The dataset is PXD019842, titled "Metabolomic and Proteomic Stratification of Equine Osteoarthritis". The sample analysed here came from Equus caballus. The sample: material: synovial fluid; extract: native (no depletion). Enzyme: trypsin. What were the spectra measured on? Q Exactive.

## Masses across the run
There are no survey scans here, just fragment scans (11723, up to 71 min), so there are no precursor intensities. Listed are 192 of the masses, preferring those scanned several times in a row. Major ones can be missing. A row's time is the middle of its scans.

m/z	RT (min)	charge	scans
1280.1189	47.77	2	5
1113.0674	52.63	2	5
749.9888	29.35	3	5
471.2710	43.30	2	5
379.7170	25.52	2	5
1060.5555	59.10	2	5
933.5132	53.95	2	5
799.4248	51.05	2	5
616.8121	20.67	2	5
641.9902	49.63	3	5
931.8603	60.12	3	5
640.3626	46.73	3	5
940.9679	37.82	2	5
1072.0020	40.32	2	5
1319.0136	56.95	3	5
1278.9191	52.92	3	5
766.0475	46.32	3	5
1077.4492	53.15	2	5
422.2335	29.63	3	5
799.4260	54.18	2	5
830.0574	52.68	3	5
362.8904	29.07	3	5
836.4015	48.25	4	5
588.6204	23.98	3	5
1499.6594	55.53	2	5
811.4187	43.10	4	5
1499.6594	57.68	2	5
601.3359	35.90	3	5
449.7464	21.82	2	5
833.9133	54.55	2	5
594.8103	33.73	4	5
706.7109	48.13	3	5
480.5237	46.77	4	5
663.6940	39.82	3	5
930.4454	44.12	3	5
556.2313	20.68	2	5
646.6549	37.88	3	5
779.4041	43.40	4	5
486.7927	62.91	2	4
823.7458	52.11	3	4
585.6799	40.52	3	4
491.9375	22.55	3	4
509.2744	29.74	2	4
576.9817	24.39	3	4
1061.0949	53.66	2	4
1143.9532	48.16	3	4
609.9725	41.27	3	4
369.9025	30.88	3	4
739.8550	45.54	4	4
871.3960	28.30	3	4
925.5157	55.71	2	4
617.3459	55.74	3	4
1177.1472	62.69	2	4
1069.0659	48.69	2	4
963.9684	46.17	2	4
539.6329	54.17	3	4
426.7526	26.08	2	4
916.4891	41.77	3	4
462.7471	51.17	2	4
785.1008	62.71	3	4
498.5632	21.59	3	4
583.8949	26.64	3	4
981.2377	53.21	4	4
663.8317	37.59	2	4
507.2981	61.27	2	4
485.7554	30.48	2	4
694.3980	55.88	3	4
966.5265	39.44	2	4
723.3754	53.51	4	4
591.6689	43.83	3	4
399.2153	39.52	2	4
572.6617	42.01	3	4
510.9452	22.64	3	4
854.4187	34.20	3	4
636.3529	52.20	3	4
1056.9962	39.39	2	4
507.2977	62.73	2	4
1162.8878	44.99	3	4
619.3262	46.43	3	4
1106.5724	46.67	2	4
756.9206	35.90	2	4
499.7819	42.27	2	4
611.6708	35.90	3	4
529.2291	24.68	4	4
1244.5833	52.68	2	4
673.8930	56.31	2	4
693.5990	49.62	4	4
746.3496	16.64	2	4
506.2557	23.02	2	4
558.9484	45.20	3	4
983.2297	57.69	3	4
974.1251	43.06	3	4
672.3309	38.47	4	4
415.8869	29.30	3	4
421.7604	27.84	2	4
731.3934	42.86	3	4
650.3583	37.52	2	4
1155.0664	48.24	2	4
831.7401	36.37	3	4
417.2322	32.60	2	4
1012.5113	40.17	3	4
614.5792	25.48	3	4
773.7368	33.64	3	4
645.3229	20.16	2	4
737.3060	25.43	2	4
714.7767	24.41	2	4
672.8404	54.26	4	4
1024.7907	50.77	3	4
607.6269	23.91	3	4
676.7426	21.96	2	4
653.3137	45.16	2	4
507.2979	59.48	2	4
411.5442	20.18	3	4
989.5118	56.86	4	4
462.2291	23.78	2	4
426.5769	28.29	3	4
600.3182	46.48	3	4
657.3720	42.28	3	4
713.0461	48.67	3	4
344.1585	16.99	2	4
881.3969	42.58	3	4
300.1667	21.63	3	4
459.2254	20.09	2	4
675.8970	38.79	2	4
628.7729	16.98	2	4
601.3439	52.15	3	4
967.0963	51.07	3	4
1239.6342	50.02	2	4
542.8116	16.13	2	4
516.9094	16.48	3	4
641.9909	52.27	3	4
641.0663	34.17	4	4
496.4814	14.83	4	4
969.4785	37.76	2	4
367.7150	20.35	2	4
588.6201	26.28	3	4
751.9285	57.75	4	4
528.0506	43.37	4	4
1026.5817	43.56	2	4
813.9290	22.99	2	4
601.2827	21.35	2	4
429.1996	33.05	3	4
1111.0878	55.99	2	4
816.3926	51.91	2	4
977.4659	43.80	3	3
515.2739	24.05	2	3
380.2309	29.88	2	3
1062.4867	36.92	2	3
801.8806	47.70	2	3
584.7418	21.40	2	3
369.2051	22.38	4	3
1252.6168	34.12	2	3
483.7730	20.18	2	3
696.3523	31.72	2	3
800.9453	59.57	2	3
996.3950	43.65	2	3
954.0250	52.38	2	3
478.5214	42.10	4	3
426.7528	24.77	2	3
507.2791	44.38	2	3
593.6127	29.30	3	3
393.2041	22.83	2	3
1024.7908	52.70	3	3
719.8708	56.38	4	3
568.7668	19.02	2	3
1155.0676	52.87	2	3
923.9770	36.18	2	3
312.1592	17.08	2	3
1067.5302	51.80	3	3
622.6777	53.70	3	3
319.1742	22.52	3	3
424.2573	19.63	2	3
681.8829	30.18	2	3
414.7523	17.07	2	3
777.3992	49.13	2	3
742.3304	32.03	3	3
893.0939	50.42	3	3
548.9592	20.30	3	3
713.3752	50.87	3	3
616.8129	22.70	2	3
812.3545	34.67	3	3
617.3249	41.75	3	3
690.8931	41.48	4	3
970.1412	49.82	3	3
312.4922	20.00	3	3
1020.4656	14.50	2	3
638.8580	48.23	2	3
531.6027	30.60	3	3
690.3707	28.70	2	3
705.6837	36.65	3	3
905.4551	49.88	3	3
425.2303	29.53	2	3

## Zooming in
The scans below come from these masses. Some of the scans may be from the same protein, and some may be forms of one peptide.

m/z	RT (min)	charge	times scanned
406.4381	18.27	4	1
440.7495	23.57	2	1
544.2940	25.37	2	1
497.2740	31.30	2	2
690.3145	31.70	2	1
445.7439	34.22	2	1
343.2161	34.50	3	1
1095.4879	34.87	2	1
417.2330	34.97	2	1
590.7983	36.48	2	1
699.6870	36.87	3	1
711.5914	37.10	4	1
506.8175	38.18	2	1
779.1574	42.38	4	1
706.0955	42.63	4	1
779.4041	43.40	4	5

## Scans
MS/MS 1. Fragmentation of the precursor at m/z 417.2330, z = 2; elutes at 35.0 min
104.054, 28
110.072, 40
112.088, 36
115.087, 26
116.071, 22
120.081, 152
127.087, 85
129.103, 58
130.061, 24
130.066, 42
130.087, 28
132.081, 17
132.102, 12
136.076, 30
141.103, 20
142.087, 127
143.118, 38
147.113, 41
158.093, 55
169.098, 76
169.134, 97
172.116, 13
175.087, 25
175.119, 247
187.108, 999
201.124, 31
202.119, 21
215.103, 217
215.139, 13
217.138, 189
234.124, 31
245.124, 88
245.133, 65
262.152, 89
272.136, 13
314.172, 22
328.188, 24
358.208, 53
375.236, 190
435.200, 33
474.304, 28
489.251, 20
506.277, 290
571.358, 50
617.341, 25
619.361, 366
Peaks accounted for: {"immonium M": 104.054, "immonium R-NH3": 112.088, "y1-NH3": 158.093, "y1": 175.119, "a2": 187.108, "IS internal": 201.124, "b2": 215.103, "LM-CO internal": 217.138, "y2-NH3": 245.124, "LM internal": 245.133, "y2": 262.152, "b3": 328.188, "y3-NH3": 358.208, "y3": 375.236, "y4-NH3": 489.251, "y4": 506.277, "y5": 619.361}
ID: DVLMISR
Chance of being right: 0.99
Also possible: none in contention

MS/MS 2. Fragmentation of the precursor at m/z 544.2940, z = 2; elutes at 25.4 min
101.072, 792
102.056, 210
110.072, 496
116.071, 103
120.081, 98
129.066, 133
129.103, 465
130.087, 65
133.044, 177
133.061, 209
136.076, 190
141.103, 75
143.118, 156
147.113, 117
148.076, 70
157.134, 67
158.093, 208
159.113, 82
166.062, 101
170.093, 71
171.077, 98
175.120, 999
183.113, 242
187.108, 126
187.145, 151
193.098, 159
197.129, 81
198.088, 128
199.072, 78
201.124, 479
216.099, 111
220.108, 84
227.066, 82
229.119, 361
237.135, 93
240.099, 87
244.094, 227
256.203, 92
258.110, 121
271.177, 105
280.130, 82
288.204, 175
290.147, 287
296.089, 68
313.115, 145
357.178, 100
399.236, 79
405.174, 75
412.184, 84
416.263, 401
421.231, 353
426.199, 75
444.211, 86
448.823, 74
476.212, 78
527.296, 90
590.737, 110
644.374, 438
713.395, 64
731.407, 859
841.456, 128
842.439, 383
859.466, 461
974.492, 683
Peaks accounted for: {"immonium Q": 101.072, "immonium E": 102.056, "y1-NH3": 158.093, "SV-CO internal": 159.113, "y1": 175.120, "SV internal": 187.108, "QS-H2O internal": 198.088, "a2": 201.124, "QS internal": 216.099, "b2": 229.119, "EQ-H2O internal": 240.099, "DQ internal": 244.094, "EQ internal": 258.110, "y2-NH3": 271.177, "y2": 288.204, "b3": 357.178, "y3-NH3": 399.236, "y3": 416.263, "y7-H2O 2+": 421.231, "b4-H2O": 426.199, "b4": 444.211, "y4-H2O": 527.296, "y5": 644.374, "y6-H2O": 713.395, "y6": 731.407, "y7-H2O": 841.456, "y7-NH3": 842.439, "y7": 859.466, "y8": 974.492}
ID: IDQSVEQLR
Chance of being right: 0.99
Also possible: none in contention

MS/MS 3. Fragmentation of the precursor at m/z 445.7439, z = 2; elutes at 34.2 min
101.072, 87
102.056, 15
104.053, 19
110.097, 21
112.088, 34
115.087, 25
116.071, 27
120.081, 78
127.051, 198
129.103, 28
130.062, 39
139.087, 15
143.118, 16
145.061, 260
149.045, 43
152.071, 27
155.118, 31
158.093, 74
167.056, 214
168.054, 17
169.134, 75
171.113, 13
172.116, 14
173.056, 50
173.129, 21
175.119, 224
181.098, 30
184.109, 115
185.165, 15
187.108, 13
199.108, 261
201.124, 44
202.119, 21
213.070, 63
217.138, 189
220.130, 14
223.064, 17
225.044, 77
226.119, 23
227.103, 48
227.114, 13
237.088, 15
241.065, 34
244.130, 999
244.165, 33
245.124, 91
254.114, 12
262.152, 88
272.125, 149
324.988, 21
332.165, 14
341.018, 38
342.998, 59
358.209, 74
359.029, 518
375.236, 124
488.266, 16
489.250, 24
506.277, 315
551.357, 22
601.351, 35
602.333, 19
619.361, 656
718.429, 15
Against scan 1, the neutral mass is about 57.02 Da heavier. Shared peaks include that scan's y1, y2, y3, y4 and y5. Moved by the same mass: that scan's b2 to 272.125.
Peaks accounted for: {"immonium M": 104.053, "immonium R-NH3": 112.088, "a1": 145.061, "y1-NH3": 158.093, "b1": 173.056, "IS-CO internal": 173.129, "y1": 175.119, "IS internal": 201.124, "a2": 244.130, "y2-NH3": 245.124, "b2-H2O": 254.114, "y2": 262.152, "b2": 272.125, "MIS internal": 332.165, "y3-NH3": 358.209, "y3": 375.236, "y4-H2O": 488.266, "y4-NH3": 489.250, "y4": 506.277, "y5-H2O": 601.351, "y5-NH3": 602.333, "y5": 619.361, "y6": 718.429}
ID: (+57.02)-DVLMISR
Chance of being right: 0.80
Also possible: D(+57.02)VLMISR (confidence 0.05)
These differ only in where the modification sits.

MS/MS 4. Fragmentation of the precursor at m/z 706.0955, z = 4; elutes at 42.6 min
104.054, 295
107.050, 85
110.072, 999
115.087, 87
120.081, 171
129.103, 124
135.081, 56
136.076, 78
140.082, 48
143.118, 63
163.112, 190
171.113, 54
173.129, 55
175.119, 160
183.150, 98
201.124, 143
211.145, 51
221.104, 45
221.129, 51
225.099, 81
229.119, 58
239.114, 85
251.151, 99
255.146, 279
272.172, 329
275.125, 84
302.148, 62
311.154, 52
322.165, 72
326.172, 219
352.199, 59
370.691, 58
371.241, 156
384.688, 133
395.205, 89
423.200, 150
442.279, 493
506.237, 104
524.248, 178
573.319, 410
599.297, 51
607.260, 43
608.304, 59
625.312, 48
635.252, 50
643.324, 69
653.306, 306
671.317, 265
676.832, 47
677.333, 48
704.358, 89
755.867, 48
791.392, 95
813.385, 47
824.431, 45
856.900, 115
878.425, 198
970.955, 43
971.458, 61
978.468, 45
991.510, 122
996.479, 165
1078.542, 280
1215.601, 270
Peaks accounted for: none made
ID: unknown
Some peaks fit a peptide that may have been co-isolated: GDIHTFPLDLSNSAHHSLSSMMAVPR, charge 4, m/z 705.85; its peaks: y1 175.119, y2 272.172, y3 371.241, b4 423.200, y4 442.279, b5 524.248, y5 573.319, b6 671.317, y6 704.358, y7 791.392, y8 878.425, y9 991.510, b9 996.479, y10 1078.542, y11 1215.601

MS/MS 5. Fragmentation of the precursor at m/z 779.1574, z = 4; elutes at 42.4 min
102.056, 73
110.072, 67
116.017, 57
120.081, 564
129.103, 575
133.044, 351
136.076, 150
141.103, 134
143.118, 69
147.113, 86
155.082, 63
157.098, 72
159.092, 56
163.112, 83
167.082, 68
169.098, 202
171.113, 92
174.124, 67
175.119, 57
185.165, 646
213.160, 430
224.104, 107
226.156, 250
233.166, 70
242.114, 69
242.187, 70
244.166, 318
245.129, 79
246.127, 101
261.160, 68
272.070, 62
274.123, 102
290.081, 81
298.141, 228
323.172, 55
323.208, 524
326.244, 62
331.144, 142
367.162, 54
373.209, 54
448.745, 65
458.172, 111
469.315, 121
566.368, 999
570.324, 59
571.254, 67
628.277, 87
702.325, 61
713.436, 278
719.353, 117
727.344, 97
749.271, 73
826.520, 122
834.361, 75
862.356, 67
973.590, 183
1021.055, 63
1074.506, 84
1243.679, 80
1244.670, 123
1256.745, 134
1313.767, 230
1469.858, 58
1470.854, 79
Peaks accounted for: {"immonium E": 102.056, "immonium F": 120.081, "y1-H2O": 129.103, "immonium C(cam)": 133.044, "PA-CO internal": 141.103, "LG-CO internal": 143.118, "y1": 147.113, "GP internal": 155.082, "GV internal": 157.098, "PA internal": 169.098, "LG internal": 171.113, "a2": 185.165, "b2": 213.160, "GPS-H2O internal": 224.104, "y2-H2O": 226.156, "FI-CO internal": 233.166, "GPS internal": 242.114, "IK internal": 242.187, "y2": 244.166, "FP internal": 245.129, "C(+57.02)L-CO internal": 246.127, "FI internal": 261.160, "EC(+57.02)-H2O internal": 272.070, "C(+57.02)L internal": 274.123, "EC(+57.02) internal": 290.081, "PAE internal": 298.141, "PPK internal": 323.208, "b3": 326.244, "C(+57.02)LG internal": 331.144, "C(+57.02)PAE internal": 458.172, "y4": 469.315, "y5": 566.368, "PAEC(+57.02)L internal": 571.254, "PAEC(+57.02)LG internal": 628.277, "y6": 713.436, "y7": 826.520, "y8": 973.590, "b9": 1074.506, "y11": 1256.745, "y12": 1313.767, "y14": 1469.858, "y14 M+1": 1470.854}
ID: IVIKEC(+57.02)NGC(+57.02)PAEC(+57.02)LGVGPSVFIFPPKPK
Chance of being right: 0.90
Also possible: none in contention

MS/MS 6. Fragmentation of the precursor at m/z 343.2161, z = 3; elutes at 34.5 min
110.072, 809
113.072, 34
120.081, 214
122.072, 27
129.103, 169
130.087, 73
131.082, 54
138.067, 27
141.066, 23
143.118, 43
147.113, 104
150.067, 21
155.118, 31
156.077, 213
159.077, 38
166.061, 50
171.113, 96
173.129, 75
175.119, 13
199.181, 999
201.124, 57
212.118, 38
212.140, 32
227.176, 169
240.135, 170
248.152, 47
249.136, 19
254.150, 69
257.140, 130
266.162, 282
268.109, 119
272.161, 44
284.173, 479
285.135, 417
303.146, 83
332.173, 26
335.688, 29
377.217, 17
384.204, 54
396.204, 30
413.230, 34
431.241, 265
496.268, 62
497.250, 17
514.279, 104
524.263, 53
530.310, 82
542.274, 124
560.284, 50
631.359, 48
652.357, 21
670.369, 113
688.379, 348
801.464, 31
Peaks accounted for: {"immonium H": 110.072, "immonium F": 120.081, "y1-H2O": 129.103, "y1-NH3": 130.087, "GT-CO internal": 131.082, "GT-H2O internal": 141.066, "IG-CO internal": 143.118, "y1": 147.113, "GT internal": 159.077, "IG internal": 171.113, "TV-CO internal": 173.129, "a2": 199.181, "TV internal": 201.124, "b2": 227.176, "IGT-H2O internal": 254.150, "FH-CO internal": 257.140, "y2-H2O": 266.162, "IGT internal": 272.161, "y2": 284.173, "FH internal": 285.135, "y6-H2O 2+": 335.688, "VFH internal": 384.204, "y3-H2O": 413.230, "y3": 431.241, "y4": 530.310, "y5": 631.359, "y6-H2O": 670.369, "y6": 688.379, "y7": 801.464}
ID: LLIGTVFHK
Chance of being right: 0.99
Also possible: none in contention

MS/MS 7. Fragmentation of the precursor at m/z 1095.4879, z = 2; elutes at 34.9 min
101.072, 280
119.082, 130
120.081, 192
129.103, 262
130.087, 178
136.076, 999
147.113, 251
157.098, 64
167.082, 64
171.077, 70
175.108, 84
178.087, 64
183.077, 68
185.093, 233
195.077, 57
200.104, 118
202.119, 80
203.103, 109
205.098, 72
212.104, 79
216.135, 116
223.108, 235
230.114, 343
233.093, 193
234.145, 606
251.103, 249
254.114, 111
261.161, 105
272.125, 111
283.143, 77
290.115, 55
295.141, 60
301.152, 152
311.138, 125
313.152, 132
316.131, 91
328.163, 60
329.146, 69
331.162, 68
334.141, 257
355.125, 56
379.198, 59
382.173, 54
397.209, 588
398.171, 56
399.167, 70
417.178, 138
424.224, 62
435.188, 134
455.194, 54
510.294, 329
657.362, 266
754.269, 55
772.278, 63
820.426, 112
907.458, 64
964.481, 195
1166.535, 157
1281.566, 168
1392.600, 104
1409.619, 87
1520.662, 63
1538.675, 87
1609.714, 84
Peaks accounted for: {"immonium Q": 101.072, "immonium F": 120.081, "y1-H2O": 129.103, "y1-NH3": 130.087, "immonium Y": 136.076, "y1": 147.113, "TT-CO internal": 175.108, "TT-H2O internal": 185.093, "QA internal": 200.104, "TQ-CO internal": 202.119, "TT internal": 203.103, "TQ-H2O internal": 212.104, "y2-H2O": 216.135, "a2": 223.108, "TQ internal": 230.114, "b2-H2O": 233.093, "y2": 234.145, "b2": 251.103, "FL internal": 261.161, "YF-CO internal": 283.143, "TQA internal": 301.152, "YF internal": 311.138, "TTQ-H2O internal": 313.152, "QAQ(+0.98) internal": 329.146, "TTQ internal": 331.162, "b3-H2O": 334.141, "y3-H2O": 379.198, "y3": 397.209, "SYF internal": 398.171, "YFL internal": 424.224, "b4-H2O": 435.188, "GSYF internal": 455.194, "y4": 510.294, "y5": 657.362, "y6": 820.426, "y7": 907.458, "y8": 964.481, "y10": 1166.535, "y11": 1281.566, "y12-NH3": 1392.600, "y12": 1409.619, "y13-H2O": 1520.662, "y13": 1538.675, "y14": 1609.714}
ID: YSTTQAQ(+0.98)QDSDGSYFLYSK
Chance of being right: 0.90
Also possible: none in contention

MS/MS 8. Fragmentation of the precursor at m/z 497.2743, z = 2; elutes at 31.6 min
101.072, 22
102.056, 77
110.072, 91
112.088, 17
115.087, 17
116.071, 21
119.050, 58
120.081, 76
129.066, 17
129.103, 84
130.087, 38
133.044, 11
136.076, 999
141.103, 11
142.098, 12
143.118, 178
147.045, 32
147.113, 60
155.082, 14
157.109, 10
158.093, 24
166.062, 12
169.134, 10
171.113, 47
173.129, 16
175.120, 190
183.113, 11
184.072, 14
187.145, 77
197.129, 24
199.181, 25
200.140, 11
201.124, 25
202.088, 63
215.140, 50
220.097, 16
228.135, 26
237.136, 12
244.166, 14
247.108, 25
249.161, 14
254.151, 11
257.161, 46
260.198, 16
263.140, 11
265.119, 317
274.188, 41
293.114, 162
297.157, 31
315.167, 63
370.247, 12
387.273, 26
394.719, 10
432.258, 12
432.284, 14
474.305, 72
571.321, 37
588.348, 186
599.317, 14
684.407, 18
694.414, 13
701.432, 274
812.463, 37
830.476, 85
Peaks accounted for: {"immonium E": 102.056, "immonium R-NH3": 112.088, "immonium Y": 136.076, "y1-H2O": 157.109, "y1-NH3": 158.093, "SL-CO internal": 173.129, "y1": 175.120, "SL-H2O internal": 183.113, "IN-CO internal": 200.140, "SL internal": 201.124, "IN internal": 228.135, "y2-NH3": 257.161, "a2": 265.119, "y2": 274.188, "b2": 293.114, "INS-H2O internal": 297.157, "INS internal": 315.167, "y3-NH3": 370.247, "y3": 387.273, "y4": 474.305, "y5-NH3": 571.321, "y5": 588.348, "y6-NH3": 684.407, "y6": 701.432, "y7-H2O": 812.463, "y7": 830.476}
ID: YEINSLVR
Chance of being right: 0.99
Also possible: none in contention

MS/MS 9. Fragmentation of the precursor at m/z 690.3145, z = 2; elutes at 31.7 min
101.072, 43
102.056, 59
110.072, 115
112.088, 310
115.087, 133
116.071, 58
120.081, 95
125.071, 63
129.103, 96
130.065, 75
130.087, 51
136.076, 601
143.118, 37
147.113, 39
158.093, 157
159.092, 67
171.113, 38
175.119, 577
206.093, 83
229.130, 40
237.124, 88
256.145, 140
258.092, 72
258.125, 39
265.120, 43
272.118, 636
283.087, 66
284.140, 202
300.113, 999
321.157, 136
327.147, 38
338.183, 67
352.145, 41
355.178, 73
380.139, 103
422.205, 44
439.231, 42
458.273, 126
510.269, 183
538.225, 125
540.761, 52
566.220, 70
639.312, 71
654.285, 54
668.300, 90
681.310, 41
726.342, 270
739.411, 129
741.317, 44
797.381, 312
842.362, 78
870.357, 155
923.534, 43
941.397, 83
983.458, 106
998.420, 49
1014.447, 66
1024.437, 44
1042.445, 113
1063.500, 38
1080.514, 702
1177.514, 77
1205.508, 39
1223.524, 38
Peaks accounted for: {"immonium E": 102.056, "immonium R-NH3": 112.088, "immonium Y": 136.076, "y1-NH3": 158.093, "immonium W": 159.092, "y1": 175.119, "TY-CO internal": 237.124, "PW-CO internal": 256.145, "WA internal": 258.125, "TY internal": 265.120, "a2": 272.118, "b2-NH3": 283.087, "PW internal": 284.140, "b2": 300.113, "y2-NH3": 321.157, "y2": 338.183, "PWA internal": 355.178, "b3-NH3": 380.139, "y3-NH3": 422.205, "y3": 439.231, "y4": 510.269, "y9 2+": 540.761, "b4-NH3": 566.220, "y5": 639.312, "b5": 654.285, "parent-H2O 2+": 681.310, "y6": 726.342, "b6": 741.317, "y7": 797.381, "a7": 842.362, "b7": 870.357, "b8": 941.397, "y8": 983.458, "a9": 1014.447, "b9-H2O": 1024.437, "b9": 1042.445, "y9": 1080.514, "a10": 1177.514, "b10": 1205.508}
ID: C(+39.99)RPWASEATYR
Chance of being right: 0.75
Also possible: none in contention

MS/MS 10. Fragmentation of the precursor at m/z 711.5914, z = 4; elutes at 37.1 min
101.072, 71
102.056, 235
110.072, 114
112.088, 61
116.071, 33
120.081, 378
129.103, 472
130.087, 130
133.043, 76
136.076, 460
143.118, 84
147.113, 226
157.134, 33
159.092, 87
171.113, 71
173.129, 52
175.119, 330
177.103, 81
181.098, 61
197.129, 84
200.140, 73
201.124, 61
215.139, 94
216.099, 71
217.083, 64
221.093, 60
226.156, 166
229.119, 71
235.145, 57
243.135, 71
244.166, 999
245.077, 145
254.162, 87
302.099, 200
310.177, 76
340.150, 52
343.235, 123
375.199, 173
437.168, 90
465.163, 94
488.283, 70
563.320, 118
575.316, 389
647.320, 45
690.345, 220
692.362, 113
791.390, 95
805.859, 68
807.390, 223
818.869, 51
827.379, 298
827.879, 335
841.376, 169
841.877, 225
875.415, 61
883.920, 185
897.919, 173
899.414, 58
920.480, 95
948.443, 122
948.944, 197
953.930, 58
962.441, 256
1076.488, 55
Peaks accounted for: {"immonium E": 102.056, "immonium F": 120.081, "y1-H2O": 129.103, "y1-NH3": 130.087, "immonium Y": 136.076, "y1": 147.113, "a2": 217.083, "y2-H2O": 226.156, "y2": 244.166, "b2": 245.077, "b3": 302.099, "y5 2+": 310.177, "y6-NH3 2+": 375.199, "y16-NH3 2+": 875.415}
ID: DEGPNAEISYSIVDGNDDGKFFIDPK via the M+1 peak
Chance of being right: 0.55
Also possible: none in contention

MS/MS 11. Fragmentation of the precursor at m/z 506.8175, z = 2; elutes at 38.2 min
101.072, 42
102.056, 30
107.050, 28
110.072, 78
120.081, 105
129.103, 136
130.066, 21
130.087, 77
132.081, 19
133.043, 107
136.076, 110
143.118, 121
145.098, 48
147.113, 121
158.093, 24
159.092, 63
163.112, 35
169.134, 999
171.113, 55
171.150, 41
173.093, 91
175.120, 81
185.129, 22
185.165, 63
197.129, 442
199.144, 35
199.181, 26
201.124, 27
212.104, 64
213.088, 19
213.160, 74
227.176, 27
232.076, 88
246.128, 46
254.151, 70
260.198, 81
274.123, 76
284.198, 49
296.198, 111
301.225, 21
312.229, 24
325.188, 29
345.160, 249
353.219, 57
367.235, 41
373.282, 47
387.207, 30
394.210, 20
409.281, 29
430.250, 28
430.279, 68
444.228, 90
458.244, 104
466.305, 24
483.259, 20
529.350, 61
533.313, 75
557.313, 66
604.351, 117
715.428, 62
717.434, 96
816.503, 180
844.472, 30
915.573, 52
Peaks accounted for: {"y1-H2O": 129.103, "y1-NH3": 130.087, "immonium C(cam)": 133.043, "y1": 147.113, "a2": 169.134, "VV-CO internal": 171.150, "IA internal": 185.129, "VI-CO internal": 185.165, "b2": 197.129, "VV internal": 199.144, "LI-CO internal": 199.181, "VI internal": 213.160, "LI internal": 227.176, "AC(+57.02) internal": 232.076, "C(+57.02)L-CO internal": 246.128, "y2": 260.198, "C(+57.02)L internal": 274.123, "VIA internal": 284.198, "b3": 296.198, "VVI internal": 312.229, "IAC(+57.02) internal": 345.160, "y3": 373.282, "C(+57.02)LI internal": 387.207, "b4": 409.281, "VIAC(+57.02) internal": 444.228, "IAC(+57.02)L internal": 458.244, "y4": 533.313, "y5": 604.351, "y6": 717.434, "y7": 816.503, "y8": 915.573}
ID: PVVIAC(+57.02)LIK
Chance of being right: 0.99
Also possible: none in contention

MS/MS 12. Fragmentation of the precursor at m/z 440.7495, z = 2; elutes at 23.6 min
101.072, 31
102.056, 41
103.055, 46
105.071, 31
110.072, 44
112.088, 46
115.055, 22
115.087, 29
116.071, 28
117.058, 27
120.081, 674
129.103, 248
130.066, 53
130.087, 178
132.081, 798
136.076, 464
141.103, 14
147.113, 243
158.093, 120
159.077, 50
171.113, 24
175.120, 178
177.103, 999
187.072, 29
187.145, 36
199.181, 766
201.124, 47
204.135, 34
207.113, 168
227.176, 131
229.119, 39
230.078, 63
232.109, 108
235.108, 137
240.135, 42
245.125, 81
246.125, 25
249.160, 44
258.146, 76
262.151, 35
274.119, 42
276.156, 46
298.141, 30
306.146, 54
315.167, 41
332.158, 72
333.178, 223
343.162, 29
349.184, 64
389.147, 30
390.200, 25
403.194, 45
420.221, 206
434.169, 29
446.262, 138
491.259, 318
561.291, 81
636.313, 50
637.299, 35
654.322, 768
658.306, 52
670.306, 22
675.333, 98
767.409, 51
Peaks accounted for: {"immonium R-NH3": 112.088, "immonium Y": 136.076, "y1-NH3": 158.093, "y1": 175.120, "a2": 199.181, "b2": 227.176, "y2-NH3": 245.125, "y2": 262.151, "YAA internal": 306.146, "y3-NH3": 332.158, "y3": 349.184, "y4-NH3": 403.194, "y4": 420.221, "y5": 491.259, "y6-H2O": 636.313, "y6-NH3": 637.299, "y6": 654.322, "y7": 767.409}
ID: LIYAASSR
Chance of being right: 0.99
Also possible: none in contention

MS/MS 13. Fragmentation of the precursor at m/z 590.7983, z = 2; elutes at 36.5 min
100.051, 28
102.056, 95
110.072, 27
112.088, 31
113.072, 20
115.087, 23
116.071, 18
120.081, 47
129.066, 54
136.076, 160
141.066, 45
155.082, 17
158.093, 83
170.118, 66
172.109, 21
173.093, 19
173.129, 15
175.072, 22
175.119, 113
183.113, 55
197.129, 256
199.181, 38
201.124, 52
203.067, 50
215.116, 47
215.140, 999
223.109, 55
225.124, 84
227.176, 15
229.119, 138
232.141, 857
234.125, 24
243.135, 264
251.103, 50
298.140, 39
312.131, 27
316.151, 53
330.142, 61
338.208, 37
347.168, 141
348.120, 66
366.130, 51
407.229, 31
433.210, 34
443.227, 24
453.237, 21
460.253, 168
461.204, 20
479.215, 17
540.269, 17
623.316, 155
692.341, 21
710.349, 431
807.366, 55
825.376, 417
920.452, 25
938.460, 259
Peaks accounted for: {"a1": 102.056, "immonium R-NH3": 112.088, "immonium Y": 136.076, "y1-NH3": 158.093, "DS-CO internal": 175.072, "y1": 175.119, "LL-CO internal": 199.181, "LD-CO internal": 201.124, "DS internal": 203.067, "y2-NH3": 215.116, "a2": 215.140, "SY-CO internal": 223.109, "b2-H2O": 225.124, "LL internal": 227.176, "LD internal": 229.119, "y2": 232.141, "b2": 243.135, "SY internal": 251.103, "LDS-H2O internal": 298.140, "LDS internal": 316.151, "y3-NH3": 330.142, "b3-H2O": 338.208, "y3": 347.168, "DSY-H2O internal": 348.120, "DSY internal": 366.130, "y4-NH3": 443.227, "b4-H2O": 453.237, "y4": 460.253, "LDSY internal": 479.215, "b5-H2O": 540.269, "y5": 623.316, "y6-H2O": 692.341, "y6": 710.349, "y7-H2O": 807.366, "y7": 825.376, "y8-H2O": 920.452, "y8": 938.460}
ID: ELLDSYIDGR
Chance of being right: 0.99
Also possible: none in contention

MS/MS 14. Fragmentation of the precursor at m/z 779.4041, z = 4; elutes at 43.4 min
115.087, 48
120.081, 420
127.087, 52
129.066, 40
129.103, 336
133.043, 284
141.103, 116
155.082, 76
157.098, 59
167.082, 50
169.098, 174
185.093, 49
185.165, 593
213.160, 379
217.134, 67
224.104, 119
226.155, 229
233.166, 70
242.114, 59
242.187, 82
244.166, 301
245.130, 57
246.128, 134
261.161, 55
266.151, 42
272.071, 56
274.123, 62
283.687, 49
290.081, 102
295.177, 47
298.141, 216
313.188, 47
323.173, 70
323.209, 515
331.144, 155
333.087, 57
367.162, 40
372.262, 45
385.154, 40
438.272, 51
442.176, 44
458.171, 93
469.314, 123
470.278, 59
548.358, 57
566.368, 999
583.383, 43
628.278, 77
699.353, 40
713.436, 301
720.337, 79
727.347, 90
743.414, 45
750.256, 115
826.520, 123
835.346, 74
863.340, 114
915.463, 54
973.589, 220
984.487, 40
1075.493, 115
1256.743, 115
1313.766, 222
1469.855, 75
Against scan 5, this peptide measures about 0.99 Da heavier. Shared peaks include that scan's y4, y5, y6, y7, y8, y11, y12 and y14. Shifted by that mass: scan 5's b9 to 1075.493.
Peaks accounted for: {"immonium F": 120.081, "GP-CO internal": 127.087, "y1-H2O": 129.103, "immonium C(cam)": 133.043, "PA-CO internal": 141.103, "GP internal": 155.082, "GV internal": 157.098, "PS-H2O internal": 167.082, "PA internal": 169.098, "PS internal": 185.093, "a2": 185.165, "b2": 213.160, "FP-CO internal": 217.134, "GPS-H2O internal": 224.104, "y2-H2O": 226.155, "FI-CO internal": 233.166, "GPS internal": 242.114, "IK internal": 242.187, "y2": 244.166, "FP internal": 245.130, "C(+57.02)L-CO internal": 246.128, "FI internal": 261.161, "EC(+57.02)-H2O internal": 272.071, "C(+57.02)L internal": 274.123, "y5 2+": 283.687, "EC(+57.02) internal": 290.081, "PAE internal": 298.141, "PPK internal": 323.209, "C(+57.02)LG internal": 331.144, "C(+57.02)N(+0.98)G internal": 333.087, "y3": 372.262, "C(+57.02)PAE internal": 458.171, "y4": 469.314, "FPPK internal": 470.278, "y5": 566.368, "b5": 583.383, "PAEC(+57.02)LG internal": 628.278, "y6": 713.436, "b6": 743.414, "y7": 826.520, "b8": 915.463, "y8": 973.589, "b9": 1075.493, "y11": 1256.743, "y12": 1313.766, "y14": 1469.855}
ID: IVIKEC(+57.02)N(+0.98)GC(+57.02)PAEC(+57.02)LGVGPSVFIFPPKPK
Chance of being right: 0.95
Also possible: none in contention

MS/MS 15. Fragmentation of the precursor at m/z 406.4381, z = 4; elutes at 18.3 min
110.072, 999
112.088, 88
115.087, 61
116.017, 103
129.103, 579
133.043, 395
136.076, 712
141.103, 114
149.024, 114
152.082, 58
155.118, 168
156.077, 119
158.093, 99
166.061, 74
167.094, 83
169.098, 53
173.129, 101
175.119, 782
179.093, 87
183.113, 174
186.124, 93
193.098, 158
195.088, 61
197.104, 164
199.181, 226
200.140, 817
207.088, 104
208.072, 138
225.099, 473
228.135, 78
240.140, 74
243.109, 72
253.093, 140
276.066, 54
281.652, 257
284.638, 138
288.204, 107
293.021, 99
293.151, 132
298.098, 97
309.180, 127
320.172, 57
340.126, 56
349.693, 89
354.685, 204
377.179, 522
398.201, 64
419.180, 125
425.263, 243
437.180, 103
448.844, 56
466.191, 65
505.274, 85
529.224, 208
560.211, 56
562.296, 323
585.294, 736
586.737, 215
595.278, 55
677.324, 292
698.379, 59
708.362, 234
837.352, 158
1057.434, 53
Peaks accounted for: {"immonium H": 110.072, "immonium R-NH3": 112.088, "immonium C(cam)": 133.043, "immonium Y": 136.076, "y1-NH3": 158.093, "y4 3+": 169.098, "y1": 175.119, "GK internal": 186.124, "SH-CO internal": 197.104, "a2": 199.181, "SH-H2O internal": 207.088, "SH internal": 225.099, "HN(+0.98) internal": 253.093, "C(+57.02)D internal": 276.066, "y5 2+": 281.652, "SHN(+0.98) internal": 340.126, "y3": 377.179, "y7 2+": 419.180, "y11 3+": 437.180, "y12 3+": 466.191, "y4": 505.274, "y9 2+": 529.224, "y5": 562.296, "y10 2+": 586.737, "y6": 677.324, "y7": 837.352, "y9": 1057.434}
ID: LISHN(+0.98)GYC(+57.02)DGKSDR
Chance of being right: 0.99
Also possible: none in contention

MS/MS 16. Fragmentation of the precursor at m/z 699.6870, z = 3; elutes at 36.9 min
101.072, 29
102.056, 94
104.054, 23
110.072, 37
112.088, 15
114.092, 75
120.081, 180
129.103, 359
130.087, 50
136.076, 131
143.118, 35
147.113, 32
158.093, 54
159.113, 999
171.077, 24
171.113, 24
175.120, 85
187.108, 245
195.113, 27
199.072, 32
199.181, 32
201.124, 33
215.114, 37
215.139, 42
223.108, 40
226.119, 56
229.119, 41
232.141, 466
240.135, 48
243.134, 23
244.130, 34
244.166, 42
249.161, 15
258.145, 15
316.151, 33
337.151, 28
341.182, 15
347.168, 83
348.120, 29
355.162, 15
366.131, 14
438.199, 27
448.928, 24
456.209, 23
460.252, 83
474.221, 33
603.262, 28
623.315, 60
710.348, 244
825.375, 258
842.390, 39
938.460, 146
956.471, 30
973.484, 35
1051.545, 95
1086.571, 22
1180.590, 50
Against scan 13, the neutral mass is about 916.46 Da heavier. Shared peaks include that scan's y1, y2, y3, y4, y5, y6, y7 and y8.
Peaks accounted for: {"immonium E": 102.056, "immonium R-NH3": 112.088, "immonium Y": 136.076, "y1-NH3": 158.093, "a2": 159.113, "y1": 175.120, "b2": 187.108, "VE-CO internal": 201.124, "y2-NH3": 215.114, "EL-CO internal": 215.139, "VE internal": 229.119, "y2": 232.141, "EK-H2O internal": 240.135, "EL internal": 243.134, "DK internal": 244.130, "EK internal": 258.145, "b3": 316.151, "y3": 347.168, "DSY-H2O internal": 348.120, "DSY internal": 366.131, "y4": 460.252, "EDKT internal": 474.221, "y5": 623.315, "y6": 710.348, "y7": 825.375, "y8": 938.460, "y9": 1051.545, "y10": 1180.590}
ID: SVEDKTEKELLDSYIDGR
Chance of being right: 0.99
Also possible: none in contention

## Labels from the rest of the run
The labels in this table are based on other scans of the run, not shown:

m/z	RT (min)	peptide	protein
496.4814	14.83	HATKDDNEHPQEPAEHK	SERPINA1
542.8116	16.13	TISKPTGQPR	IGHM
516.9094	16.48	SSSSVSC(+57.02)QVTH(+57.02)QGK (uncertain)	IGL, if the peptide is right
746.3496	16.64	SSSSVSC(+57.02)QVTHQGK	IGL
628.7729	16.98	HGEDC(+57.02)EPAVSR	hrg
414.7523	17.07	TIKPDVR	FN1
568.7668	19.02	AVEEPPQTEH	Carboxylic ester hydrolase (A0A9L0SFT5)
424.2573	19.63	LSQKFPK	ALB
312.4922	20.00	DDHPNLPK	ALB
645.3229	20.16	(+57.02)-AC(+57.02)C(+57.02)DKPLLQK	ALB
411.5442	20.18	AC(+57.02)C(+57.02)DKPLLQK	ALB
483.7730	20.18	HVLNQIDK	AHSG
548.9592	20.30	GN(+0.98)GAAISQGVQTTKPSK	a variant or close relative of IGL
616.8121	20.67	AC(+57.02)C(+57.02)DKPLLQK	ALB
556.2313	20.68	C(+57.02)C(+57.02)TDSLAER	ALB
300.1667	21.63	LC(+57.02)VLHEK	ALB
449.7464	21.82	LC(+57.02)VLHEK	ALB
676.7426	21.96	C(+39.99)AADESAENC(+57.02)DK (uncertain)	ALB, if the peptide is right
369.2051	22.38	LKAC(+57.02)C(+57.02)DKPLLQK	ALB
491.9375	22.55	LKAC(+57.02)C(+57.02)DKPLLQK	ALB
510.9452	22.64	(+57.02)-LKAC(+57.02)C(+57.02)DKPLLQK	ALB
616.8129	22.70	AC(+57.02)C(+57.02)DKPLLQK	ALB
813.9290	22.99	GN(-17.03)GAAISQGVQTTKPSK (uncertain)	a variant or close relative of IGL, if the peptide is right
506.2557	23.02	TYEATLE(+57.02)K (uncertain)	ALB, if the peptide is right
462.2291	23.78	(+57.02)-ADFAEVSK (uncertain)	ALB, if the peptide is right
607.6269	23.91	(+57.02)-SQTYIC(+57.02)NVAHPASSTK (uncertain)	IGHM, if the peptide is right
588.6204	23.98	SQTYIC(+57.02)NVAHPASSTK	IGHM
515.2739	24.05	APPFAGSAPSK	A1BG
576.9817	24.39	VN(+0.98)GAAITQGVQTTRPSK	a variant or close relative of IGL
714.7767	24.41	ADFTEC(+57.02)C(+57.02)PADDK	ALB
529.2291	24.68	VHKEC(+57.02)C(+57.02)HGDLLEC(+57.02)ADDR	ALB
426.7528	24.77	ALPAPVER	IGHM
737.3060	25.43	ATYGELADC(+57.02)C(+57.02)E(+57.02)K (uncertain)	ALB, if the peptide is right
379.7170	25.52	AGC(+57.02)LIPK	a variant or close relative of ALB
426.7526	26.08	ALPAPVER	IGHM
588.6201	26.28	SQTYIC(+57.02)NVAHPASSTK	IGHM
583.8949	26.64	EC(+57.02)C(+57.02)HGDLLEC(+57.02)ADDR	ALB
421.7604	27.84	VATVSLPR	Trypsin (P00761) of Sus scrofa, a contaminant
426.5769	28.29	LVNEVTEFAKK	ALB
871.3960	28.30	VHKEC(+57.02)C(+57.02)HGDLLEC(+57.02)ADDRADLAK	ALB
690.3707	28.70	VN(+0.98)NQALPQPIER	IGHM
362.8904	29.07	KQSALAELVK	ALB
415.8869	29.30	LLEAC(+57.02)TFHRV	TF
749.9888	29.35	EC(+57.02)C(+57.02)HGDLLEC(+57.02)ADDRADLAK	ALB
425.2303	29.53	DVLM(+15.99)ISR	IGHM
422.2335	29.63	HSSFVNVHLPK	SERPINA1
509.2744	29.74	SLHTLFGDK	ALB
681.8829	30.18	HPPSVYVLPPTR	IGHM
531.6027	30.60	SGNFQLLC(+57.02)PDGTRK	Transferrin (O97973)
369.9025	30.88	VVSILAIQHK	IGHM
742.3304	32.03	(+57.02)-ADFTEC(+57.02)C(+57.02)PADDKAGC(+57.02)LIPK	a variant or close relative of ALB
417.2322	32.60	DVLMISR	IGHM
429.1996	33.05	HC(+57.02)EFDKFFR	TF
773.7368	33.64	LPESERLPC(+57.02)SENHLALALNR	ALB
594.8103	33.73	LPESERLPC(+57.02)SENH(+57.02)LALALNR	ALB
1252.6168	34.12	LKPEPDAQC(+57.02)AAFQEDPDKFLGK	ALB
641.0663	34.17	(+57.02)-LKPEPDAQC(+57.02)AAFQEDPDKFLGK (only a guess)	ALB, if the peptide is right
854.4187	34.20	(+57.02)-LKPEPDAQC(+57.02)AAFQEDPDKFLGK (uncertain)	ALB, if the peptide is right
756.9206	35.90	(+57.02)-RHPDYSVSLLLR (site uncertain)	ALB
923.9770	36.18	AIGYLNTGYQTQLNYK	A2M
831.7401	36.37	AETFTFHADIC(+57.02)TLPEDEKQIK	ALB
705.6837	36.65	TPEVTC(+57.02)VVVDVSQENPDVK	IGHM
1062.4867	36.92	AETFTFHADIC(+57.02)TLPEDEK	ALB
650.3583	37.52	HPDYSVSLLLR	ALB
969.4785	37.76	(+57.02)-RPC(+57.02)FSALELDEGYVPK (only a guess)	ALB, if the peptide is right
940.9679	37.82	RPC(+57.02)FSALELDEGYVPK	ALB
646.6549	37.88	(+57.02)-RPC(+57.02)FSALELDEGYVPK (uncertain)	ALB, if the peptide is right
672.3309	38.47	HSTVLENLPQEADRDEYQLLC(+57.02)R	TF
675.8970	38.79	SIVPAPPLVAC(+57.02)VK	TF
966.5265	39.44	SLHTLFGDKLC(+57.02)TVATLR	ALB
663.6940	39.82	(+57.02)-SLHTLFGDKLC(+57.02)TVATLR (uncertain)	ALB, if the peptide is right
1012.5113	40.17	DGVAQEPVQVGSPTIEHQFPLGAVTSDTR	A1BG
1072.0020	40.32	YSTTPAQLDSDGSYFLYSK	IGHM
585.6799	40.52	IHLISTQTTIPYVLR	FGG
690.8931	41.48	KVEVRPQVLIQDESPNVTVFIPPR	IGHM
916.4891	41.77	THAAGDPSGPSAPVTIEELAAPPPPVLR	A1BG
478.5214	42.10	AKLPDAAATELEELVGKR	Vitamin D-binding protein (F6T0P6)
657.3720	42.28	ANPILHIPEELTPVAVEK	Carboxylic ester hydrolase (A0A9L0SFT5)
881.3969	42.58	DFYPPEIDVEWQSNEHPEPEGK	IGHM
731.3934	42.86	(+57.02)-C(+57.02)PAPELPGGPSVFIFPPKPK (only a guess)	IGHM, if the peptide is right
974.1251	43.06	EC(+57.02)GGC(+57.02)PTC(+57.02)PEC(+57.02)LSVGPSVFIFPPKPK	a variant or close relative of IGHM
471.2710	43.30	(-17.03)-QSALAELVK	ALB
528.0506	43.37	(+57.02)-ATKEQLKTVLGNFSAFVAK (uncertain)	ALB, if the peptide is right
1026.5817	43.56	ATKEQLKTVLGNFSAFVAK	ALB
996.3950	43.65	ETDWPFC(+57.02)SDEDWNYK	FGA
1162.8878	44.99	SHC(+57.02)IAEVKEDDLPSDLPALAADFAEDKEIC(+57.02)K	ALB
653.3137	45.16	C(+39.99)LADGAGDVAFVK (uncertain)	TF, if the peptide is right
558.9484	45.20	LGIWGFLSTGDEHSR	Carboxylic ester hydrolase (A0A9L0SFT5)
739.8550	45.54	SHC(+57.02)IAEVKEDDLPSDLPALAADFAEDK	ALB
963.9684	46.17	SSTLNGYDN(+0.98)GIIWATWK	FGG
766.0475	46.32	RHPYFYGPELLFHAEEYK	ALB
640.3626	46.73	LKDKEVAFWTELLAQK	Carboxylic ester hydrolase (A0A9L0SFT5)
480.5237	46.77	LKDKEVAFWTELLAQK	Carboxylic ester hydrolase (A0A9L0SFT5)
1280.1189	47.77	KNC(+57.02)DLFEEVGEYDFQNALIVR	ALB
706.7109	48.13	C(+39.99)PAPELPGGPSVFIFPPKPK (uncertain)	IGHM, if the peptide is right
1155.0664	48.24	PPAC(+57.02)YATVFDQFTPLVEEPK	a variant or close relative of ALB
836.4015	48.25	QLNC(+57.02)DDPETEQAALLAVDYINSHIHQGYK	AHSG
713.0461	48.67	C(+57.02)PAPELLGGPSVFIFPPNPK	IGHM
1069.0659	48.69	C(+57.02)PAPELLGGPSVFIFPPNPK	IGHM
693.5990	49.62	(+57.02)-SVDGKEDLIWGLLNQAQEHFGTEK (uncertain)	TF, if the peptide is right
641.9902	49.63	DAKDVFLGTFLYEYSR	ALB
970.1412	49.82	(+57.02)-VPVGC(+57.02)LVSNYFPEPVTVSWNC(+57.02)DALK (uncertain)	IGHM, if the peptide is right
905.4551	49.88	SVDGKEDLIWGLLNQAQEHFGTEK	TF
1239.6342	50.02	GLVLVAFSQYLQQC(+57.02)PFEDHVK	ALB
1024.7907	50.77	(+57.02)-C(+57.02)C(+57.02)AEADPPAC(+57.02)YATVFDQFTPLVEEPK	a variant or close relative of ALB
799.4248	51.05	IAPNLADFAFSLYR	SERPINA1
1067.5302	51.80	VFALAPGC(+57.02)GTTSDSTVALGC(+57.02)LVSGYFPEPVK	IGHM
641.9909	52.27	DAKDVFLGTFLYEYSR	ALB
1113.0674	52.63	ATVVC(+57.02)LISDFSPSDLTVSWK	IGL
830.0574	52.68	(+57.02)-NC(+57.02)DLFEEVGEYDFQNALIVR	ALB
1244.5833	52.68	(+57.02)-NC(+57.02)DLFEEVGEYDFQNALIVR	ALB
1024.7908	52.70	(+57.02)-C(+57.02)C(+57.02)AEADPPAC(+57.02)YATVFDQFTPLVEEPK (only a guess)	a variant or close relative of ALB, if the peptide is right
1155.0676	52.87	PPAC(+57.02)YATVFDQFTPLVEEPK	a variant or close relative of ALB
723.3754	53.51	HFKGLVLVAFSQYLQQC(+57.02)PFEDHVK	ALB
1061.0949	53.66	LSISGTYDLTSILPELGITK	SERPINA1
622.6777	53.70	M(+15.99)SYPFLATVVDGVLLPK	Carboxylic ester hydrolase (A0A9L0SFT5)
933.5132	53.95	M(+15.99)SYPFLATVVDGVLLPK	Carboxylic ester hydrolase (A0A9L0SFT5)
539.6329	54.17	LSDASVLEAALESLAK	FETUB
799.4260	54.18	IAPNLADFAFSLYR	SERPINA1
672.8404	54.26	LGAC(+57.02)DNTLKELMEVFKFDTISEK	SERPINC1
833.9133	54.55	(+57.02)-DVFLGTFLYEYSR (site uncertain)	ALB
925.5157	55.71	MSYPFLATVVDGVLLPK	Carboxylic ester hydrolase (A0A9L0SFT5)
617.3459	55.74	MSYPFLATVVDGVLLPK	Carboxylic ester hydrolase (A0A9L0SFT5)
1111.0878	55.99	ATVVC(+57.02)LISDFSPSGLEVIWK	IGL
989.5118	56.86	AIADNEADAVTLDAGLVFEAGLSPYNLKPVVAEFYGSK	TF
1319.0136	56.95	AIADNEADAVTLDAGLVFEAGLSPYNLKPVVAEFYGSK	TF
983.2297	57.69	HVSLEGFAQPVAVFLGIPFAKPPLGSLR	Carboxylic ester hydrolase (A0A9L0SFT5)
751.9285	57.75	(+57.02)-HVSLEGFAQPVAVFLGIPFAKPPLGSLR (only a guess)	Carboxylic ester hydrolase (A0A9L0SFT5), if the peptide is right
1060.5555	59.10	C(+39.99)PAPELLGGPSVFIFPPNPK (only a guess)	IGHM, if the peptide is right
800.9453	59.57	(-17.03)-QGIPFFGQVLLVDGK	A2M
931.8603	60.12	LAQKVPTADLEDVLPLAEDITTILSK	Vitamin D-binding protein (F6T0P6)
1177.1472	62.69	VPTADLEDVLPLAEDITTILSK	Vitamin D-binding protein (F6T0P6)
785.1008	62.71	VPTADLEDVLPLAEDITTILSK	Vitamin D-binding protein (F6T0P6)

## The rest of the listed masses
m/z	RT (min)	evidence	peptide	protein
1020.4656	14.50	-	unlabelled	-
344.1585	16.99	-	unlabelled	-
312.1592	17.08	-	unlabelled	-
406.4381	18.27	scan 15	LISHN(+0.98)GYC(+57.02)DGKSDR	RBP4
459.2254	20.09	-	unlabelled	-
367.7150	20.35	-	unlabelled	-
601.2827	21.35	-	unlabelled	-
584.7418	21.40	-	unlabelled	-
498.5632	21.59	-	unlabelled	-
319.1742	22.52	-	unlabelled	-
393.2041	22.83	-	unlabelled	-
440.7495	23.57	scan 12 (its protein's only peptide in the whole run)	LIYAASSR	Ig-like domain-containing protein (A0A9L0T8T8) (rests on one peptide)
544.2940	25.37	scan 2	IDQSVEQLR	APOA4
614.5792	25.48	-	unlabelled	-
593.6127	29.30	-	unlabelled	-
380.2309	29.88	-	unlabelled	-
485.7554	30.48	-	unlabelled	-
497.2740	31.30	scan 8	YEINSLVR	ACAN
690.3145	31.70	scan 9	C(+39.99)RPWASEATYR (uncertain)	F12, if the peptide is right
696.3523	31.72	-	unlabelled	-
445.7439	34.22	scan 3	(+57.02)-DVLMISR (site uncertain)	IGHM
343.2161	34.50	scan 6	LLIGTVFHK	PON1
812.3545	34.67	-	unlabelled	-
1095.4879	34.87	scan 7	YSTTQAQ(+0.98)QDSDGSYFLYSK	IGHM
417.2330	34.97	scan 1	DVLMISR	IGHM
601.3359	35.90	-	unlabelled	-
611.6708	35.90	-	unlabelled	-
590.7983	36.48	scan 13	ELLDSYIDGR	Prothrombin (F7BFJ1)
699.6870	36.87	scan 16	SVEDKTEKELLDSYIDGR	Prothrombin (F7BFJ1)
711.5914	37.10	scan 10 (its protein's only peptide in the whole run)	DEGPNAEISYSIVDGNDDGKFFIDPK via the M+1 peak (uncertain)	FAT3, if the peptide is right (rests on one peptide)
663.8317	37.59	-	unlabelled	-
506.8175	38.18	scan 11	PVVIAC(+57.02)LIK	Ig-like domain-containing protein (H9GZV1)
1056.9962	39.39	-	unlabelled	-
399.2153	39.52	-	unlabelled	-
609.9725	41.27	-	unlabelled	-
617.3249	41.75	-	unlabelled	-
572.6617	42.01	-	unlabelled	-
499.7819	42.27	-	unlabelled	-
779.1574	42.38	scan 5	IVIKEC(+57.02)NGC(+57.02)PAEC(+57.02)LGVGPSVFIFPPKPK	IGHM
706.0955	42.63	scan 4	unlabelled	-
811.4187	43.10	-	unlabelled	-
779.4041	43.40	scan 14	IVIKEC(+57.02)N(+0.98)GC(+57.02)PAEC(+57.02)LGVGPSVFIFPPKPK	IGHM
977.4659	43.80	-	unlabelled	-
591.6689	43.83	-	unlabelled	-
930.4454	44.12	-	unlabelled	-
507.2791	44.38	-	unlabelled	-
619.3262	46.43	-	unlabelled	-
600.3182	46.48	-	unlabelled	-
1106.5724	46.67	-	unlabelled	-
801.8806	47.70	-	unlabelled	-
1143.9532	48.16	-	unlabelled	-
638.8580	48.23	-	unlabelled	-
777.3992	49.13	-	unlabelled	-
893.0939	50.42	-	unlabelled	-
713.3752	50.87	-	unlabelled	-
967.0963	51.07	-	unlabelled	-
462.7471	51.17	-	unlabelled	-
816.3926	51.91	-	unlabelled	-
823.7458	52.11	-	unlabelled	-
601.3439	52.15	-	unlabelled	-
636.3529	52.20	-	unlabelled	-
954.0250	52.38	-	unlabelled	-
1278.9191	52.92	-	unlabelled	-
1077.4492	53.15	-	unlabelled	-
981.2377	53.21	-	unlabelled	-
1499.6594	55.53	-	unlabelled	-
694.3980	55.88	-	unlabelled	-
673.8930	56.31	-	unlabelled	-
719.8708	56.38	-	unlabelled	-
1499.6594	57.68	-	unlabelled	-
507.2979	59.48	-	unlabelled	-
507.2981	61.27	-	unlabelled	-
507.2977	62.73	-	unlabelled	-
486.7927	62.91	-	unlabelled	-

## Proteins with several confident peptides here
- Scans 1, 3, 5 and 14: 2 peptides of Immunoglobulin heavy constant mu (IGHM, A0A5F5PLA4). These scans cover residues 228-262 of its 525 residues.
- Scans 13 and 16: 2 peptides of Prothrombin (F2, F7BFJ1). These scans cover residues 346-363 of its 622 residues.